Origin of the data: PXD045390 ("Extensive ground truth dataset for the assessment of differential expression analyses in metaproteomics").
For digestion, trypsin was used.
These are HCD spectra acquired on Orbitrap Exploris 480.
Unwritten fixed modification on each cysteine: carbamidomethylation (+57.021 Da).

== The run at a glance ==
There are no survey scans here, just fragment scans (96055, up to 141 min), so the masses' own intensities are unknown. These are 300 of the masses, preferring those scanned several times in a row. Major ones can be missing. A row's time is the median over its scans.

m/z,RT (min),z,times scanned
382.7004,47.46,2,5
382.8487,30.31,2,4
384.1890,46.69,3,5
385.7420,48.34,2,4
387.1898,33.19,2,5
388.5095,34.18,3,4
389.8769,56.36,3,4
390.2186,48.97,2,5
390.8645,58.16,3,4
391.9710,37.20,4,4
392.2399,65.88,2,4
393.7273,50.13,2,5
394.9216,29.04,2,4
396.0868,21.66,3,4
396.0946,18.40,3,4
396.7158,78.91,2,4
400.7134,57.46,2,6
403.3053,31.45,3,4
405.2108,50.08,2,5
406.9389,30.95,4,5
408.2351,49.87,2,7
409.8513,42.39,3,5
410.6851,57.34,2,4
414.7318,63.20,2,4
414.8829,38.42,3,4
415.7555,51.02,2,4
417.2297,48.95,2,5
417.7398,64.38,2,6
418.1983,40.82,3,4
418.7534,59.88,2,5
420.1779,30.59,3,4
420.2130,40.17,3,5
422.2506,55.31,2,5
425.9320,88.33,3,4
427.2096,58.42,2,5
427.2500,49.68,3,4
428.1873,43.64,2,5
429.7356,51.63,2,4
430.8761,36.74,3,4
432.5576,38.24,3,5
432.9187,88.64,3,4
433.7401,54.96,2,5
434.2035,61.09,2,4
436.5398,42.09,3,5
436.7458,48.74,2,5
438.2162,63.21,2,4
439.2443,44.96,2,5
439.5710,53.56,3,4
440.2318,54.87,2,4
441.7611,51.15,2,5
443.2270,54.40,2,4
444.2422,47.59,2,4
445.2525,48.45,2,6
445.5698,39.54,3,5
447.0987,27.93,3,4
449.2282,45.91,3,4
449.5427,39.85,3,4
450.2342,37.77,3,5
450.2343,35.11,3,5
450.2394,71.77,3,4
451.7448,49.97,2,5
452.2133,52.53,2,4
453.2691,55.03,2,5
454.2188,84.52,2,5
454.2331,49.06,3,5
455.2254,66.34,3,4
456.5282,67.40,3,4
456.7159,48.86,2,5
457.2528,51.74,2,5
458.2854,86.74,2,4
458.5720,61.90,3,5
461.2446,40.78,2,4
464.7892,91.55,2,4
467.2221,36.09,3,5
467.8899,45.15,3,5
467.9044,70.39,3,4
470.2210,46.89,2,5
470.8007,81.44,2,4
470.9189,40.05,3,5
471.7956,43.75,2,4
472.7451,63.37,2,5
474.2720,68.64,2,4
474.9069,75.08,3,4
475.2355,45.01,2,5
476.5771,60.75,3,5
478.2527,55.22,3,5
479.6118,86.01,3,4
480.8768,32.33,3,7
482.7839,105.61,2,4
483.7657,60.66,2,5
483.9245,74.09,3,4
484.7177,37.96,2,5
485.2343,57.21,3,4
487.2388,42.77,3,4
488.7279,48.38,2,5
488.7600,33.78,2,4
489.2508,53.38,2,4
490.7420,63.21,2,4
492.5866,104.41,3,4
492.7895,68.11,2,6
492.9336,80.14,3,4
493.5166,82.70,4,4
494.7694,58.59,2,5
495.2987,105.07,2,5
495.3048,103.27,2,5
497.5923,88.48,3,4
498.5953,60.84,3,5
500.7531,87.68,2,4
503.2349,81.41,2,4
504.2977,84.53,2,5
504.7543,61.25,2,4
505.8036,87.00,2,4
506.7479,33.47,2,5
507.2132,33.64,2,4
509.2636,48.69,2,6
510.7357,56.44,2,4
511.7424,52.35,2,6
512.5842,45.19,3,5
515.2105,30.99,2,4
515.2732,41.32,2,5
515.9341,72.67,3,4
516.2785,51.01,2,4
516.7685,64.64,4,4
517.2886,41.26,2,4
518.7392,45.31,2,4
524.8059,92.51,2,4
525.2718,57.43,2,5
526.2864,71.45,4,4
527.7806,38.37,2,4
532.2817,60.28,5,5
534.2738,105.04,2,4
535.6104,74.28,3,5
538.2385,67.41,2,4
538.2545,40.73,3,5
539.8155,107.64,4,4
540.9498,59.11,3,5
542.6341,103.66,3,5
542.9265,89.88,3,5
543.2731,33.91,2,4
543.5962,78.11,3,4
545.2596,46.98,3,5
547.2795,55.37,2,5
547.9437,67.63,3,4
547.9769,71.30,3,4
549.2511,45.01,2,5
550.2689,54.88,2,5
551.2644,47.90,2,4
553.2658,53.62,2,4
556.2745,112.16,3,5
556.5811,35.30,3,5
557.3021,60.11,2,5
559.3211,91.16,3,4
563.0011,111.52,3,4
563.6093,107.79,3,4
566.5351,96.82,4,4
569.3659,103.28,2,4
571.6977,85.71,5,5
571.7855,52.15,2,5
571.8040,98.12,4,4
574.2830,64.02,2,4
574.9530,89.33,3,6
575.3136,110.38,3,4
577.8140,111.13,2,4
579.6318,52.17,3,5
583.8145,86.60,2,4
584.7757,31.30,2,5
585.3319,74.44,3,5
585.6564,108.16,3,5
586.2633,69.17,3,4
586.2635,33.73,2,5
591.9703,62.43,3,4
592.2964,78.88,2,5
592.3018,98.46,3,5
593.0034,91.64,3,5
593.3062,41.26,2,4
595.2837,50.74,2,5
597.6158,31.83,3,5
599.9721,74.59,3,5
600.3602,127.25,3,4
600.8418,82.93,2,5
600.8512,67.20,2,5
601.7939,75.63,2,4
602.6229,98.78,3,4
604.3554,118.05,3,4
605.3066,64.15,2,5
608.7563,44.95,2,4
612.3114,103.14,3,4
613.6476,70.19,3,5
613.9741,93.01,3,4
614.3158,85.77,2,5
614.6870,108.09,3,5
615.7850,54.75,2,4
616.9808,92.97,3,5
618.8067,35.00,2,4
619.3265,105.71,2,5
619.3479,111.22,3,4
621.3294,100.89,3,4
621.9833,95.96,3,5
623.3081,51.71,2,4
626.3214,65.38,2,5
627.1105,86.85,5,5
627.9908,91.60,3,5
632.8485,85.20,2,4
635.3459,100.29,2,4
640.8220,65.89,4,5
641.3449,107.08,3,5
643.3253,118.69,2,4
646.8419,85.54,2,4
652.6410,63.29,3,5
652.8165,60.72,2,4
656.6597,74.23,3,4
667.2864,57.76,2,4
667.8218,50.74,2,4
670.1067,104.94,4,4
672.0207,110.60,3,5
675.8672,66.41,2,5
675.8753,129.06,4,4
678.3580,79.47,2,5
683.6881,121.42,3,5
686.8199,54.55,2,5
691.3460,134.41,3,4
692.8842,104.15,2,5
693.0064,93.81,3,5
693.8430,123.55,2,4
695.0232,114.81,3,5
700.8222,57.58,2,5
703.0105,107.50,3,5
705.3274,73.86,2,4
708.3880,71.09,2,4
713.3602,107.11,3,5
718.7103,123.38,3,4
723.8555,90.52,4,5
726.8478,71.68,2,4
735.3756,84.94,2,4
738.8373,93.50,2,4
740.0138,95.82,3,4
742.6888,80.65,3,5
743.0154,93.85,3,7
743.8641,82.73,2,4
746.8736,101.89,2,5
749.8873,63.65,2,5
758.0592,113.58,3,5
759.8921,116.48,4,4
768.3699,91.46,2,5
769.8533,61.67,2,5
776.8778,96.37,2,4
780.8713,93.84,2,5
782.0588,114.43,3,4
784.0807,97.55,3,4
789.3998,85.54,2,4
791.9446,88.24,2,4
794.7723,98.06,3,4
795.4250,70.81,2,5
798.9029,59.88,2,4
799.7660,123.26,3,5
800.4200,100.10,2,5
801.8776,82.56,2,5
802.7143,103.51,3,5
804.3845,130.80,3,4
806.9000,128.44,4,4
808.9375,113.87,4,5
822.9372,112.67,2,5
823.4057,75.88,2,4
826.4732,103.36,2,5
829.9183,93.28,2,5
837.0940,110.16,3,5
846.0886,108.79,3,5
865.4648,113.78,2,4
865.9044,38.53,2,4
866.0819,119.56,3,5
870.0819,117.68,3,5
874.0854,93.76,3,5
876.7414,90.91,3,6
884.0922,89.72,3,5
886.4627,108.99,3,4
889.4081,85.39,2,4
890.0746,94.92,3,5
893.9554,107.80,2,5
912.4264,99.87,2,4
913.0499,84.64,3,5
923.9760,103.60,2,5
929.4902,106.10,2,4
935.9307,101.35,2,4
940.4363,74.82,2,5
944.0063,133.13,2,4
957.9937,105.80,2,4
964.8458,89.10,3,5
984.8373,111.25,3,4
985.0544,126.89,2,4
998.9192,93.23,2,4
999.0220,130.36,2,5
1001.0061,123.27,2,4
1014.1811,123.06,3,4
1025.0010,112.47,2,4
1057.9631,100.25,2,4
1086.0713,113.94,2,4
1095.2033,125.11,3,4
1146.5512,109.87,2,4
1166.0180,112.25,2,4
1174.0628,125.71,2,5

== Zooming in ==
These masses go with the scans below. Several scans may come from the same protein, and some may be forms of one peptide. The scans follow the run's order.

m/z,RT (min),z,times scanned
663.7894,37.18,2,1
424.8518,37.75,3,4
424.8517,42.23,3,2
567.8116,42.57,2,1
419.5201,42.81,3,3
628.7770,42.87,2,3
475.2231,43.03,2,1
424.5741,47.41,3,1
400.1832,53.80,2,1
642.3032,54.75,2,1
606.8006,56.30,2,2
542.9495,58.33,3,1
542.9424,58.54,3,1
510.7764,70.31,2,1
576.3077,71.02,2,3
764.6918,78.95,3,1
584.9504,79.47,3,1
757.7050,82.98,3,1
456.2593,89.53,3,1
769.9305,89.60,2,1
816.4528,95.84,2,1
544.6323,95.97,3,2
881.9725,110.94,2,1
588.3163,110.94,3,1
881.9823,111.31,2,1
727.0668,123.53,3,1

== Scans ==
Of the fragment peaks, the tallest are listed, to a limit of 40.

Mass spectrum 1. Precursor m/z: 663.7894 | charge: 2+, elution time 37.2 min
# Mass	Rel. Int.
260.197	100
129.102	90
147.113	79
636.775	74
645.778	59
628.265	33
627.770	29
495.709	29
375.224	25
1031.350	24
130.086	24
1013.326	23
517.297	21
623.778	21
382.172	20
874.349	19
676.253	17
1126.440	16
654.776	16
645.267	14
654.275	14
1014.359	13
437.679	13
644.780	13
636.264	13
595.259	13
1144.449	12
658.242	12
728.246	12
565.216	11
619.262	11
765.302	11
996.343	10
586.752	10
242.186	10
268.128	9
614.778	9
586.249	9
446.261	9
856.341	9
Annotation: -
Best match: unknown

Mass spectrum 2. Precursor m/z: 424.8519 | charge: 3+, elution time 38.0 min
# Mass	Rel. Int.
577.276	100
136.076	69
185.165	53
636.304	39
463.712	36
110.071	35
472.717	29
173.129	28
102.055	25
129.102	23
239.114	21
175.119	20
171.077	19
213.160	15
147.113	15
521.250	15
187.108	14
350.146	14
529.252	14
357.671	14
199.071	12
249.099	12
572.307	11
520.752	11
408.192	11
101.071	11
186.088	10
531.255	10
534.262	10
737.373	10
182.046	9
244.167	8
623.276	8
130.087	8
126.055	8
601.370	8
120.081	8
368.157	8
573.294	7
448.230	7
Annotation:
- 102.055: imm(E)
- 120.081: imm(F)
- 129.102: y1-18
- 130.087: y1-17
- 147.113: y1
- 199.071: b2-64
- 448.230: y8^2+
Best match: DM[+15.9949]DGETGKFEK 0.60

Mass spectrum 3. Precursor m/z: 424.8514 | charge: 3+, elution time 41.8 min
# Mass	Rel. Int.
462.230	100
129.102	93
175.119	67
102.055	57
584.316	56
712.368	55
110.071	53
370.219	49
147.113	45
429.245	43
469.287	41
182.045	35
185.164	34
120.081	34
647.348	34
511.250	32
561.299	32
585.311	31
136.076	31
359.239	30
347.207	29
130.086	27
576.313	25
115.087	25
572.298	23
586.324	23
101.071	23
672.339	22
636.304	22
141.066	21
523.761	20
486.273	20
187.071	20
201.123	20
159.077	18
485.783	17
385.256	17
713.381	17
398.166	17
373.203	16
Annotation:
- 102.055: imm(E)
- 120.081: imm(F)
- 129.102: y1-18
- 130.086: y1-17
- 147.113: y1
Best match: DM[+15.9949]DGETGKFEK 0.60
Another precursor seems to contribute: RGGVVDQVDATR/3 at m/z 424.89, with y1 175.119, y3 347.207, b4 370.219, y4 462.230, b5 469.287, y5 561.299, b6 584.316

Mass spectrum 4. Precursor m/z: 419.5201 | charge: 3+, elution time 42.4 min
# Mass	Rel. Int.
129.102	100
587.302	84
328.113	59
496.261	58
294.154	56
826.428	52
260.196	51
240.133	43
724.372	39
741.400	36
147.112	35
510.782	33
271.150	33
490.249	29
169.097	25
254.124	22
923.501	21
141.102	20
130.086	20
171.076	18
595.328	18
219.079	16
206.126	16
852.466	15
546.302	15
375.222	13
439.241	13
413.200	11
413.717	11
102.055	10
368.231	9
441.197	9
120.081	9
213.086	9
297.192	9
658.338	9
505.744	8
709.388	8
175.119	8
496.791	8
Annotation:
- 102.055: imm(E)
- 120.081: imm(F)
- 129.102: y1-18
- 130.086: y1-17
- 147.112: y1
- 219.079: a2
- 505.744: y9^2+
- 709.388: y6
Best match: DMDGETGKFEK 0.90
Another precursor seems to contribute: NRPAGVEKPAAPDDLK/4 at m/z 420.23, with y2 260.196, b2 271.150, y3 375.222, b4 439.241, y4 490.249, b5 496.261, y5 587.302, b6 595.328, y6 658.338, b7 724.372, y8 826.428, b8 852.466

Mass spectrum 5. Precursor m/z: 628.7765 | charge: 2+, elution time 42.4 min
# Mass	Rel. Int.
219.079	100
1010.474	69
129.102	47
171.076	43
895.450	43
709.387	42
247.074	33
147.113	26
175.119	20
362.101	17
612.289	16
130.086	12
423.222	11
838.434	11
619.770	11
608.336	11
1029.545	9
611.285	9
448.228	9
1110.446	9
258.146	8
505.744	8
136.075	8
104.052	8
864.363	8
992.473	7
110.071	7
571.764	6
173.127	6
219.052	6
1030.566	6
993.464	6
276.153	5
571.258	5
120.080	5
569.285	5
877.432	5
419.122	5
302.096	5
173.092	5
Same neutral mass as scan 4, at another charge and at about the same time. The peaks in common include scan 4's y1, y6 and y9^2+.
Annotation:
- 104.052: imm(M)
- 120.080: imm(F)
- 129.102: y1-18
- 130.086: y1-17
- 147.113: y1
- 219.079: a2
- 247.074: b2
- 258.146: y2-18
- 276.153: y2
- 302.096: internal DGE
- 362.101: b3
- 419.122: b4
- 423.222: y3
- 448.228: y8^2+
- 505.744: y9^2+
- 571.258: y10^2+
- 571.764: y10^2+ isotope
- 608.336: y5
- 619.770: precursor-18^2+
- 709.387: y6
- 838.434: y7
- 877.432: y8-18
- 895.450: y8
- 992.473: y9-18
- 1010.474: y9
- 1110.446: b10
Best match: DMDGETGKFEK 0.99

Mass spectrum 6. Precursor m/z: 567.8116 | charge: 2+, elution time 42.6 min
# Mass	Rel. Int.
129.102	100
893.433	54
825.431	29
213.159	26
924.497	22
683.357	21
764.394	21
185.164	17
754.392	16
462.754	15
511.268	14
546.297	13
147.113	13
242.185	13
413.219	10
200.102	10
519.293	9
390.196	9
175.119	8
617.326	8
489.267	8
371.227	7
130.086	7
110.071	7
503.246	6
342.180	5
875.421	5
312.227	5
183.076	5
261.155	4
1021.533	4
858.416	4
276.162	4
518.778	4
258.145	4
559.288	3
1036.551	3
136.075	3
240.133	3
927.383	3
Annotation:
- 129.102: y1-18
- 130.086: y1-17
- 147.113: y1
- 242.185: b2
- 258.145: y2-18
- 371.227: b3
- 390.196: y3
- 489.267: y4
- 511.268: y8^2+
- 559.288: precursor-17^2+
- 617.326: y5
- 764.394: y6
- 875.421: y7-18
- 893.433: y7
- 1021.533: y8
Best match: LKEFQVNEK 0.99

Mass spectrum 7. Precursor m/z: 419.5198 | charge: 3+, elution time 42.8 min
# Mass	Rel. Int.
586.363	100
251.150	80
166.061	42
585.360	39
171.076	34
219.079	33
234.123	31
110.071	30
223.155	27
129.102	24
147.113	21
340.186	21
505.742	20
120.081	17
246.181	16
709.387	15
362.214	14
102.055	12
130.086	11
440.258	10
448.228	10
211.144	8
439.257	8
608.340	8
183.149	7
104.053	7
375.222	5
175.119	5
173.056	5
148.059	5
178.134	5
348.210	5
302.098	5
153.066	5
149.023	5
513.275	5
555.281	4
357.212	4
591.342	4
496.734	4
The same neutral mass as scan 5, in a different charge state and at about the same time. The peaks in common include that scan's y1, y5, y6, y8^2+ and y9^2+.
Annotation:
- 102.055: imm(E)
- 104.053: imm(M)
- 120.081: imm(F)
- 129.102: y1-18
- 130.086: y1-17
- 147.113: y1
- 219.079: a2
- 302.098: internal DGE
- 448.228: y8^2+
- 496.734: y9-18^2+
- 505.742: y9^2+
- 608.340: y5
- 709.387: y6
Best match: DMDGETGKFEK 0.99

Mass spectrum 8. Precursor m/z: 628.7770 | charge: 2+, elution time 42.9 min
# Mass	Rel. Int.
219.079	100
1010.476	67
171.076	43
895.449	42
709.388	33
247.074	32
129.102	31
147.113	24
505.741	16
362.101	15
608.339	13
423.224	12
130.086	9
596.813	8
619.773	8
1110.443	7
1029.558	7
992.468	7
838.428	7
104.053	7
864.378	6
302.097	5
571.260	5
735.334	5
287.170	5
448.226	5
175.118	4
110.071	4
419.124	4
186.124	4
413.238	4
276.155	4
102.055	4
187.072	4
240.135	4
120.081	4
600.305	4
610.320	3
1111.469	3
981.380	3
The same neutral mass as scan 4, in a different charge state and at about the same time. The peaks in common include scan 4's y1, y6 and y9^2+.
Annotation:
- 102.055: imm(E)
- 104.053: imm(M)
- 120.081: imm(F)
- 129.102: y1-18
- 130.086: y1-17
- 147.113: y1
- 186.124: internal GK
- 187.072: internal GE
- 219.079: a2
- 247.074: b2
- 276.155: y2
- 287.170: internal TGK
- 302.097: internal DGE
- 362.101: b3
- 419.124: b4
- 423.224: y3
- 448.226: y8^2+
- 505.741: y9^2+
- 571.260: y10^2+
- 608.339: y5
- 619.773: precursor-18^2+
- 709.388: y6
- 838.428: y7
- 895.449: y8
- 992.468: y9-18
- 1010.476: y9
- 1110.443: b10
Best match: DMDGETGKFEK 0.99

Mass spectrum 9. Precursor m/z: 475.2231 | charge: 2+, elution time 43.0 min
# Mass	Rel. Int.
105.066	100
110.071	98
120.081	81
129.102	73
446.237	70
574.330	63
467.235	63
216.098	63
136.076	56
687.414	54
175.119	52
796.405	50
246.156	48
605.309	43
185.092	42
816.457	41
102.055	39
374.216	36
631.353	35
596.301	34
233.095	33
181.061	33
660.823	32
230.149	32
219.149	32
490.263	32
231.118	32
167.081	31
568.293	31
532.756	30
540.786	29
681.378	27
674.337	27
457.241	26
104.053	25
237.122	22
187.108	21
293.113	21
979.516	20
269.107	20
Annotation: -
Best match: no peptide assigned
Part of the spectrum fits: SQETYELKAEAR/3 at m/z 475.57, with y1 175.119, b2 216.098, y2 246.156, y4 446.237, y5 574.330, y6 687.414, y7 816.457, y8 979.516

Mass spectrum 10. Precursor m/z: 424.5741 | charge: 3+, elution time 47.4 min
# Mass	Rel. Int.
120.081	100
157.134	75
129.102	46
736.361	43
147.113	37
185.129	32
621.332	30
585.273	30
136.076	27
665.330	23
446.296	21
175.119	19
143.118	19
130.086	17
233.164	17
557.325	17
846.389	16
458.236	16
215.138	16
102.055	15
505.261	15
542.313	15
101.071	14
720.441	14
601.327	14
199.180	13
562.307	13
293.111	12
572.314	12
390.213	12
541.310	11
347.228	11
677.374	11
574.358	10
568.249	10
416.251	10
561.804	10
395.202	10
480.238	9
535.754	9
Annotation:
- 101.071: a1
- 129.102: y1-18
- 130.086: y1-17
- 147.113: y1
- 215.138: y4-17^2+
- 347.228: y3
- 446.296: y4
- 557.325: y5-17
- 568.249: b5-17
- 574.358: y5
- 585.273: b5
Best match: QRADNLQVSIK 0.99

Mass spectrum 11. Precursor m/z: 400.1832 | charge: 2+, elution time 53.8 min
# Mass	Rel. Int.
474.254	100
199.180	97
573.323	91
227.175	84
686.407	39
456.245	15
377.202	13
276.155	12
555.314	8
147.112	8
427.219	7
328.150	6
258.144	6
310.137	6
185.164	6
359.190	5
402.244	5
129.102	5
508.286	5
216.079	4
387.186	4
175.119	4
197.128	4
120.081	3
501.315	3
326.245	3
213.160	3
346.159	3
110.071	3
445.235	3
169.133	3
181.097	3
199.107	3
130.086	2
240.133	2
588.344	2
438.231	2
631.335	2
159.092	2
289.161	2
Annotation: -
Best match: no reliable match
Part of the spectrum fits: ILVPTEK/2 at m/z 400.25, with y1 147.112, b2 227.175, y2 276.155, b3 326.245, y3 377.202, y4 474.254, y5 573.323, y6 686.407

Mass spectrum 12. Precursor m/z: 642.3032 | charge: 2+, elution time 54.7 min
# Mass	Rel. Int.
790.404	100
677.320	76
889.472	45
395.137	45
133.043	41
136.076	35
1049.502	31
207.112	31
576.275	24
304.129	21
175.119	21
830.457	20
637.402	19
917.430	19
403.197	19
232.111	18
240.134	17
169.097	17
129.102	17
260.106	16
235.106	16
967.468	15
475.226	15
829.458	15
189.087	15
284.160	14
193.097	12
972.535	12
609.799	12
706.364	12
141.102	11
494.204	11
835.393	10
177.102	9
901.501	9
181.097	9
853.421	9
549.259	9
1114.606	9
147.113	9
Annotation:
- 133.043: imm(C(cam))
- 136.076: imm(Y)
- 175.119: y1
- 207.112: a2
- 232.111: internal CV-28
- 235.106: b2
- 260.106: internal CV
- 395.137: b3
- 475.226: y4
- 494.204: b4
- 576.275: y5
- 677.320: y6
- 790.404: y7
- 889.472: y8
- 1049.502: y9
Best match: AYCVITTGENR 0.99

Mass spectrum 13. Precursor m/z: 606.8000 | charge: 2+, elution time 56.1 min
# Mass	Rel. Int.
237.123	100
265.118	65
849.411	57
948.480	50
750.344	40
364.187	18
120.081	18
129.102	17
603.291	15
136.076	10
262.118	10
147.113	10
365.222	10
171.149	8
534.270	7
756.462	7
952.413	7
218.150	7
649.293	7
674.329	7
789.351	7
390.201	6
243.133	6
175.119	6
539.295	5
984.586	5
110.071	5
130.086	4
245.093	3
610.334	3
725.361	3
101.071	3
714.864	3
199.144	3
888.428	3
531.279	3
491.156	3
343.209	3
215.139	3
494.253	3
Annotation:
- 129.102: y1-18
- 130.086: y1-17
- 136.076: imm(Y)
- 147.113: y1
- 171.149: internal VV-28
- 199.144: internal VV
- 237.123: a2
- 265.118: b2
- 364.187: b3
- 491.156: internal TDNC
- 534.270: y4
- 649.293: y5
- 750.344: y6
- 849.411: y7
- 948.480: y8
Best match: TYVVTDNCIK 0.99

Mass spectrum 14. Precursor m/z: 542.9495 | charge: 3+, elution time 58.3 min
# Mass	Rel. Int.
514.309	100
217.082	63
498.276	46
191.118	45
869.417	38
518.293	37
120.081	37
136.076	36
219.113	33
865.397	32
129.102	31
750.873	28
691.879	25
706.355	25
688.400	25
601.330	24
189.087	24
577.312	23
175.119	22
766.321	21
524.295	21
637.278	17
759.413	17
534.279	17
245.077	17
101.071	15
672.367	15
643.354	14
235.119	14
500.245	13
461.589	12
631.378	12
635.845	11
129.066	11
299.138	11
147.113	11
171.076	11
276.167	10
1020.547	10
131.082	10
Annotation:
- 120.081: imm(F)
- 175.119: y1
- 217.082: a2
- 245.077: b2
- 461.589: y12^3+
- 518.293: y4
- 631.378: y5
- 643.354: y11^2+
- 688.400: y6
- 691.879: y12^2+
- 1020.547: y9
Best match: DEPHKFNAGLTLER 0.90

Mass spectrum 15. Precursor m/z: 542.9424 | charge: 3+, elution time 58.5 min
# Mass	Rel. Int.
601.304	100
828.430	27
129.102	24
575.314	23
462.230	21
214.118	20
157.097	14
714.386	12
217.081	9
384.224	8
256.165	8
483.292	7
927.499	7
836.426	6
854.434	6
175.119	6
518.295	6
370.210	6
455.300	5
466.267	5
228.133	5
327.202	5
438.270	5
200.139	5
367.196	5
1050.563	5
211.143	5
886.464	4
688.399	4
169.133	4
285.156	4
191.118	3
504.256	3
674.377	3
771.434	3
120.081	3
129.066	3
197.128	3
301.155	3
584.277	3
The same precursor as scan 14 and at about the same time. Recurring here: that scan's y1, y4 and y6.
Annotation:
- 120.081: imm(F)
- 175.119: y1
- 217.081: a2
- 518.295: y4
- 688.399: y6
Best match: DEPHKFNAGLTLER 0.60
Another precursor seems to contribute: GVVNLPNGTGR/2 at m/z 542.30, with b2 157.097, b3 256.165, b4 370.210, b5 483.292, y5 504.256, y6 601.304, y7 714.386, y8 828.430, y9 927.499

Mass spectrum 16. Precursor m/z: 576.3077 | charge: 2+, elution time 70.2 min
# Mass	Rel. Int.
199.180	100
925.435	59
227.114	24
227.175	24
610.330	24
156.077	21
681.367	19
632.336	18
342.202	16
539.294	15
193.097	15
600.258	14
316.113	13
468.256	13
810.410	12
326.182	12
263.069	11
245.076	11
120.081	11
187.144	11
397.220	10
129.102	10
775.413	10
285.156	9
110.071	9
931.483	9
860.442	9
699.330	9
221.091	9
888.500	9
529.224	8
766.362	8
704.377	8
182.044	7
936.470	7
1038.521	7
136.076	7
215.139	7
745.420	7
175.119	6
Annotation:
- 110.071: imm(H)
- 156.077: y1
- 199.180: a2
- 227.114: y2
- 227.175: b2
- 245.076: internal DE
- 285.156: internal AAAA
- 316.113: internal DEA
- 326.182: y3
- 342.202: b3
- 397.220: y4
- 468.256: y5
- 539.294: y6
- 610.330: y7
- 681.367: y8
- 810.410: y9
- 925.435: y10
- 1038.521: y11
Best match: LIDEAAAAAVAH 0.99

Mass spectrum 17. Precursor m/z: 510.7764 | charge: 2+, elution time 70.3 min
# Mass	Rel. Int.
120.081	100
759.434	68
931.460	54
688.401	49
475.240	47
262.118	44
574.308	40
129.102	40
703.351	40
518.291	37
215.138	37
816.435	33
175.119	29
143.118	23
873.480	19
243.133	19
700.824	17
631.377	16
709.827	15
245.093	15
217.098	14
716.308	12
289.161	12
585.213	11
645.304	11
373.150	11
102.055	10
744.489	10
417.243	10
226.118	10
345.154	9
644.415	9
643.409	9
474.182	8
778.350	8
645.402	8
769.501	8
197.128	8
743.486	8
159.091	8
Against scan 14, this peptide measures about 606.29 Da lighter. The peaks in common include scan 14's y1, y4, y5 and y6.
Annotation:
- 102.055: imm(E)
- 120.081: imm(F)
- 175.119: y1
- 197.128: internal LT-18
- 215.138: internal LT
- 245.093: b2-17
- 262.118: b2
- 373.150: b4-17
- 417.243: y3
- 518.291: y4
- 631.377: y5
- 688.401: y6
- 759.434: y7
- 873.480: y8
Best match: FNAGLTLER 0.99
Another precursor seems to contribute: IEDDKDLEVWNR/3 at m/z 511.25, with b2 243.133, y2 289.161, y3 475.240, y4 574.308, y5 703.351, b6 716.308, y6 816.435, y7 931.460

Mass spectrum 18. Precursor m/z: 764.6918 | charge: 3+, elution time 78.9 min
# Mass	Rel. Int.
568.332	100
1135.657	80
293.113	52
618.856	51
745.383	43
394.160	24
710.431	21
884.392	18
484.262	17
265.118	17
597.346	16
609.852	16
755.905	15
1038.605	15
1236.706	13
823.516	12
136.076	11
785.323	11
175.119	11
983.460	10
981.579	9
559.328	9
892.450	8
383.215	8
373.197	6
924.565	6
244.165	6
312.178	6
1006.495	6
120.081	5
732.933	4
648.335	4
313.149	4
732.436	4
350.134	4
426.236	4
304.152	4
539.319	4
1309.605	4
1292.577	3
Annotation:
- 120.081: imm(F)
- 175.119: y1
- 373.197: y7^2+
- 648.335: y6
- 745.383: y7
- 785.323: b8
- 884.392: b9
- 892.450: y8
- 983.460: b10
- 1006.495: y9
- 1292.577: y12-17
- 1309.605: y12
Best match: SMGHGDTVVVSDTNFPSDSIAR 0.90

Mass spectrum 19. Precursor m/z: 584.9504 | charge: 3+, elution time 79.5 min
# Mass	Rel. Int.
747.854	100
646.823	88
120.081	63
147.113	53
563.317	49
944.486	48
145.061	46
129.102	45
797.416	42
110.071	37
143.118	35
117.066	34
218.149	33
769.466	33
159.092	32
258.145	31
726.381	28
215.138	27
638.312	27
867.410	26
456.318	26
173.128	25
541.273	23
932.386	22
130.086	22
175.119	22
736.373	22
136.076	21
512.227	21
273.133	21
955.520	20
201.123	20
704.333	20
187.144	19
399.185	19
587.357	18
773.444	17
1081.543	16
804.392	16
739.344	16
Annotation:
- 110.071: imm(H)
- 117.066: a2
- 120.081: imm(F)
- 129.102: y1-18
- 130.086: y1-17
- 136.076: imm(Y)
- 145.061: b2
- 147.113: y1
- 201.123: y2-17
- 218.149: y2
- 258.145: b3
- 541.273: y9^2+
- 563.317: y5
- 638.312: y11-17^2+
- 646.823: y11^2+
- 704.333: y12^2+
- 726.381: y6
- 739.344: y13-17^2+
- 747.854: y13^2+
- 797.416: y7
- 804.392: y14^2+
- 944.486: y8
- 1081.543: y9
Best match: SGISDPNHFAYPTFAK as its M+1 isotope 0.99

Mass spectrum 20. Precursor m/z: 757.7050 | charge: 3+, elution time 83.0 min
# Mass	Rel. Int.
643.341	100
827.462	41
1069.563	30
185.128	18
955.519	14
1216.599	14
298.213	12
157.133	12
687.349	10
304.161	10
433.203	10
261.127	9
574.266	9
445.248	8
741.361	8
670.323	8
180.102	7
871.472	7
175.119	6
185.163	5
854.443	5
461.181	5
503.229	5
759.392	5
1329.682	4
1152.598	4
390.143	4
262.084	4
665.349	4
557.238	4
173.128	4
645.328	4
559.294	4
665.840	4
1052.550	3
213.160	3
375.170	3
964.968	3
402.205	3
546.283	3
Annotation: -
Best match: unidentified
Part of the spectrum fits: AIIM[+15.9949]NQALPIEER/2 at m/z 757.41, with y1 175.119, b2 185.128, b3 298.213, y2 304.161, y3 433.203, b4 445.248, b5 559.294, y5 643.341, b6 687.349, y7 827.462, b8 871.472, y8 955.519, y9 1069.563, y10 1216.599, y11 1329.682

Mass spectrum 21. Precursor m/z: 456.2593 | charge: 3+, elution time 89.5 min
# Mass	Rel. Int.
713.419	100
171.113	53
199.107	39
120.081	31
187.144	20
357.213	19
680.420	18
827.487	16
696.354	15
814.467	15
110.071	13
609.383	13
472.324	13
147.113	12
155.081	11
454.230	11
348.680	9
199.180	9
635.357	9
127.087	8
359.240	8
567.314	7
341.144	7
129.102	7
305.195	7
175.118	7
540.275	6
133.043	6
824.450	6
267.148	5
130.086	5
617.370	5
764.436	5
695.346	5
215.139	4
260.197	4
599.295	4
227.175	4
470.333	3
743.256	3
Annotation:
- 110.071: imm(H)
- 120.081: imm(F)
- 127.087: a2
- 155.081: b2
- 175.118: y1
- 305.195: y5^2+
- 359.240: y3
- 472.324: y4
- 540.275: b6
- 609.383: y5
- 635.357: y12^2+
- 680.420: y6
- 827.487: y7
Best match: PGSANLFAHLIAR 0.99

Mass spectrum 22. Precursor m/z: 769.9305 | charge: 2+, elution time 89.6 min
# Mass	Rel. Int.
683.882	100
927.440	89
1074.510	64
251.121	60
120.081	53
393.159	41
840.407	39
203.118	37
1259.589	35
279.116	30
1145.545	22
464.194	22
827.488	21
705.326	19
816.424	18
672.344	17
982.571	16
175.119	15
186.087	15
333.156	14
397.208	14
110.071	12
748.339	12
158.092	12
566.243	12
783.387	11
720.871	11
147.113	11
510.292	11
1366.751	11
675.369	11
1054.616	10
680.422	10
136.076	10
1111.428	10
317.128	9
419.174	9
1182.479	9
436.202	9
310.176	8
Against scan 21, this peptide measures about 172.09 Da heavier. Shared peaks include that scan's y1, y6 and y7.
Annotation:
- 110.071: imm(H)
- 120.081: imm(F)
- 158.092: y1-17
- 175.119: y1
- 675.369: y13-17^2+
- 680.422: y6
- 683.882: y13^2+
- 827.488: y7
- 1054.616: y9
- 1366.751: y13
Best match: ATPGSANLFAHLIAR 0.90
Another precursor seems to contribute: FMNAFSGGTDLSYK/2 at m/z 769.35, with y1 147.113, b2 279.116, y2 310.176, b3 393.159, y3 397.208, b4 464.194, y4 510.292, y7 783.387, y8 840.407, y9 927.440, y10 1074.510, y11 1145.545, y12 1259.589

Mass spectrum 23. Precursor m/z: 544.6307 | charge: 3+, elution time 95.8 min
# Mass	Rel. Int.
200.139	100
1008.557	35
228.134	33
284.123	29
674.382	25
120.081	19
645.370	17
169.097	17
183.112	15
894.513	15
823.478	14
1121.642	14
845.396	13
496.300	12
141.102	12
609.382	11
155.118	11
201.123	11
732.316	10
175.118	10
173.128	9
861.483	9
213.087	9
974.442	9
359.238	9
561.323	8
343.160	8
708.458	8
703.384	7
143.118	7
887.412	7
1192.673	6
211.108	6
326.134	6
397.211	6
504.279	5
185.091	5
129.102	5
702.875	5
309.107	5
Annotation:
- 141.102: internal PA-28
- 169.097: internal PA
- 175.118: y1
- 185.091: internal DP-28
- 200.139: a2
- 211.108: b2-17
- 213.087: internal DP
- 228.134: b2
- 284.123: internal DPA
- 326.134: b3-17
- 343.160: b3
- 359.238: y3
- 496.300: y4
- 561.323: y10^2+
- 609.382: y5
- 645.370: y12^2+
- 702.875: y13^2+
- 823.478: y7
- 894.513: y8
- 1008.557: y9
- 1121.642: y10
- 1192.673: y11
Best match: NIDPALNADVLHALR 0.95
Another precursor seems to contribute: KGDTSENLIGLLESR/3 at m/z 544.62, with y4 504.279, y6 674.382, b7 732.316, b8 845.396

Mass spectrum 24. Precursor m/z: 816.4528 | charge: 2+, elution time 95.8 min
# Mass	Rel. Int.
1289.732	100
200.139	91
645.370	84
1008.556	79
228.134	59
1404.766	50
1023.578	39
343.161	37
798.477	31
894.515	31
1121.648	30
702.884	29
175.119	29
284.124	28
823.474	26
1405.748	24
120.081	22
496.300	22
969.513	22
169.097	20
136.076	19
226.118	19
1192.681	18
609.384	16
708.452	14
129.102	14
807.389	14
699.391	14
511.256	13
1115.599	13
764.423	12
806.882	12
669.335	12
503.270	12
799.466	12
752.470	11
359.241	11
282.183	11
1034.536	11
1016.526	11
Same neutral mass as scan 23, at another charge and at about the same time. Shared peaks include that scan's y5, y7, y8, y9, y10, y11, y12^2+ and y13^2+.
Annotation:
- 169.097: internal PA
- 175.119: y1
- 200.139: a2
- 228.134: b2
- 282.183: internal PAL
- 284.124: internal DPA
- 343.161: b3
- 359.241: y3
- 496.300: y4
- 511.256: b5
- 609.384: y5
- 645.370: y12^2+
- 702.884: y13^2+
- 708.452: y6
- 823.474: y7
- 894.515: y8
- 1008.556: y9
- 1121.648: y10
- 1192.681: y11
- 1289.732: y12
- 1404.766: y13
Best match: NIDPALNADVLHALR 0.85

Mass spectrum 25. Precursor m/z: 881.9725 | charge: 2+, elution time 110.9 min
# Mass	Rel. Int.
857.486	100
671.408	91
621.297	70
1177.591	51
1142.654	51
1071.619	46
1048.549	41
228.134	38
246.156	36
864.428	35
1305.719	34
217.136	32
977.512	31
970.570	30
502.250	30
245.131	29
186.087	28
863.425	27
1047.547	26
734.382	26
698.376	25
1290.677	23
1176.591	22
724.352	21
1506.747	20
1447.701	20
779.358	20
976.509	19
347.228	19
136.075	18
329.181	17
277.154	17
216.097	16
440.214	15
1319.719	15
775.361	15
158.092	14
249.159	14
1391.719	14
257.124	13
Annotation:
- 136.075: imm(Y)
- 216.097: internal NT
- 228.134: b2
- 329.181: b3
- 347.228: y3
- 440.214: b4-18
- 671.408: y6
- 775.361: b7-18
- 857.486: y7
- 970.570: y8
- 1071.619: y9
- 1142.654: y10
- 1305.719: y11
Best match: INTEYATIWPNITVK 0.99
Another precursor seems to contribute: NAADTLEALEIPYDAR/2 at m/z 881.43, with b2 186.087, y2 246.156, b3 257.124, y5 621.297, y6 734.382, y7 863.425, y8 976.509, y9 1047.547, y10 1176.591

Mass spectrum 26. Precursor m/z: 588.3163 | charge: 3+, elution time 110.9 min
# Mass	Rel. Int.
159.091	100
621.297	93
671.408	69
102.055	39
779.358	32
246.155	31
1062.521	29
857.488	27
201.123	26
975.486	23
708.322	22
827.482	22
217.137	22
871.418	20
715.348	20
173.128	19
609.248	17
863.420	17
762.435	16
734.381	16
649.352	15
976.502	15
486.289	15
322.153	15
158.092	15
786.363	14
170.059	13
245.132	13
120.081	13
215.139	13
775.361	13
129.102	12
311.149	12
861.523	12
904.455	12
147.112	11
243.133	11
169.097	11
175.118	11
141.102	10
Annotation:
- 102.055: imm(E)
- 129.102: y1-18
- 147.112: y1
- 159.091: imm(W)
- 621.297: b5
- 671.408: y6
- 775.361: b7-18
- 857.488: y7
Best match: INTEYATIWPNITVK 0.90

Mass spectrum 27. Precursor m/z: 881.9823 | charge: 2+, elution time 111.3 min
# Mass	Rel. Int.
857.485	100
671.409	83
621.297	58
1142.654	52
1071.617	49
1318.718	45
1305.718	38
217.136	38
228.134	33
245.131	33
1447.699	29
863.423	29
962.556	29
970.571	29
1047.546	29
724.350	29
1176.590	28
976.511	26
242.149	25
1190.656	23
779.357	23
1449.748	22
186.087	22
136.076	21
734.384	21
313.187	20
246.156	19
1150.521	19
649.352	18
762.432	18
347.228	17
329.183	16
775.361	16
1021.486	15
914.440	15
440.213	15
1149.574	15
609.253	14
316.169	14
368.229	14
Same precursor as scan 25 and at about the same time. Recurring here: scan 25's b3, y3, y6, y7, y8, y9, y10 and y11.
Annotation:
- 136.076: imm(Y)
- 228.134: b2
- 329.183: b3
- 347.228: y3
- 440.213: b4-18
- 671.409: y6
- 775.361: b7-18
- 857.485: y7
- 970.571: y8
- 1071.617: y9
- 1142.654: y10
- 1305.718: y11
Best match: INTEYATIWPNITVK 0.90
Another precursor seems to contribute: NAADTLEALEIPYDAR/2 at m/z 881.43, with b2 186.087, y2 246.156, y5 621.297, y6 734.384, y7 863.423, y8 976.511, y9 1047.546, y10 1176.590

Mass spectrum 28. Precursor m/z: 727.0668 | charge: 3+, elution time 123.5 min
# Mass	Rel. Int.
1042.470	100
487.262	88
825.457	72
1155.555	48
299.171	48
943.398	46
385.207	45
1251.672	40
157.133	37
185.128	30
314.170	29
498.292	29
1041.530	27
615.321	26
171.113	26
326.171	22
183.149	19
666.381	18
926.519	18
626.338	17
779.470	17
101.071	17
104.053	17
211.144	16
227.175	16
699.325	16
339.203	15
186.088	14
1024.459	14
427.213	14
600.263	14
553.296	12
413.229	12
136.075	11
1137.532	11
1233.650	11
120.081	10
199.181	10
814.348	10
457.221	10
Annotation:
- 101.071: imm(Q)
- 104.053: imm(M)
- 157.133: a2
- 183.149: internal PL-28
- 185.128: b2
- 199.181: internal IL-28
- 211.144: internal PL
- 227.175: internal IL
- 314.170: b3
- 326.171: internal PLD
- 339.203: internal PLQ
- 385.207: b4
- 413.229: y8^2+
- 487.262: y5
- 498.292: b5
- 615.321: y6
- 626.338: y12^2+
- 779.470: b8-18
- 825.457: y8
- 1041.530: y10
- 1233.650: y12-18
- 1251.672: y12
Best match: AIEAILSVMPLDTPLQPSAGR 0.99

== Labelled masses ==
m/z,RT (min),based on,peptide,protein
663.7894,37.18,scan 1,unknown,-
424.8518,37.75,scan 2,DM[+15.9949]DGETGKFEK (uncertain),"fdxA, if the peptide is right"
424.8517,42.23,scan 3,DM[+15.9949]DGETGKFEK (uncertain),"fdxA, if the peptide is right"
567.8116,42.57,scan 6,LKEFQVNEK,Flagellar export protein FliJ (Q1MCT3)
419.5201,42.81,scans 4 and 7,DMDGETGKFEK,fdxA
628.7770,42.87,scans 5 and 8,DMDGETGKFEK,fdxA
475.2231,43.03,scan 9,unknown,-
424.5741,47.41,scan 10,QRADNLQVSIK,Flagellar export protein FliJ (Q1MCT3)
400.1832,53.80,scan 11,unknown,-
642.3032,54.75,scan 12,AYCVITTGENR,Fucose binding protein (Q1MFN9)
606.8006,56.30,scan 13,TYVVTDNCIK,fdxA
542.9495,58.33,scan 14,DEPHKFNAGLTLER,soxB1
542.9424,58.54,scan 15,DEPHKFNAGLTLER (uncertain),"soxB1, if the peptide is right"
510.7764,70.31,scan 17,FNAGLTLER,soxB1
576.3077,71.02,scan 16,LIDEAAAAAVAH,soxB1
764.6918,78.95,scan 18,SMGHGDTVVVSDTNFPSDSIAR,Fucose binding protein (Q1MFN9)
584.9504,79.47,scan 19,SGISDPNHFAYPTFAK as its M+1 isotope,Flagellar export protein FliJ (Q1MCT3)
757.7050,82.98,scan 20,unknown,-
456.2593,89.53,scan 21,PGSANLFAHLIAR,soxB1
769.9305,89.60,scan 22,ATPGSANLFAHLIAR,soxB1
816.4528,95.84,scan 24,NIDPALNADVLHALR,Fucose binding protein (Q1MFN9)
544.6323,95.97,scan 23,NIDPALNADVLHALR,Fucose binding protein (Q1MFN9)
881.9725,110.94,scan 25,INTEYATIWPNITVK,fdxA
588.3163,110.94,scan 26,INTEYATIWPNITVK,fdxA
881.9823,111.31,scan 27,INTEYATIWPNITVK,fdxA
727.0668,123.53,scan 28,AIEAILSVMPLDTPLQPSAGR,Fucose binding protein (Q1MFN9)

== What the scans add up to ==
- Scans 4, 5, 7, 8, 13, 25, 26 and 27: 3 peptides of Ferredoxin (fdxA, Q1MAD9, Rhizobium johnstonii). These scans cover residues 2-11, 69-83 and 92-102 of its 112 residues. Scans 2 and 3 may belong here too.
- Scans 6, 10 and 19: 3 peptides of Flagellar export protein FliJ (RL3757, Q1MCT3, Rhizobium johnstonii). These scans cover residues 12-20, 52-67 and 71-81 of its 118 residues.
- Scans 12, 18, 23, 24 and 28: 4 peptides of Fucose binding protein (RL2746, Q1MFN9, Rhizobium johnstonii). These scans cover residues 4-40, 58-78 and 124-134 of its 151 residues.
- Scans 14, 16, 17, 21 and 22: 5 peptides of Sarcosine oxidase subunit beta (soxB1, Q1MBR8, Rhizobium johnstonii). These scans cover residues 372-400 and 406-417 of its 417 residues. Scan 15 may belong here too.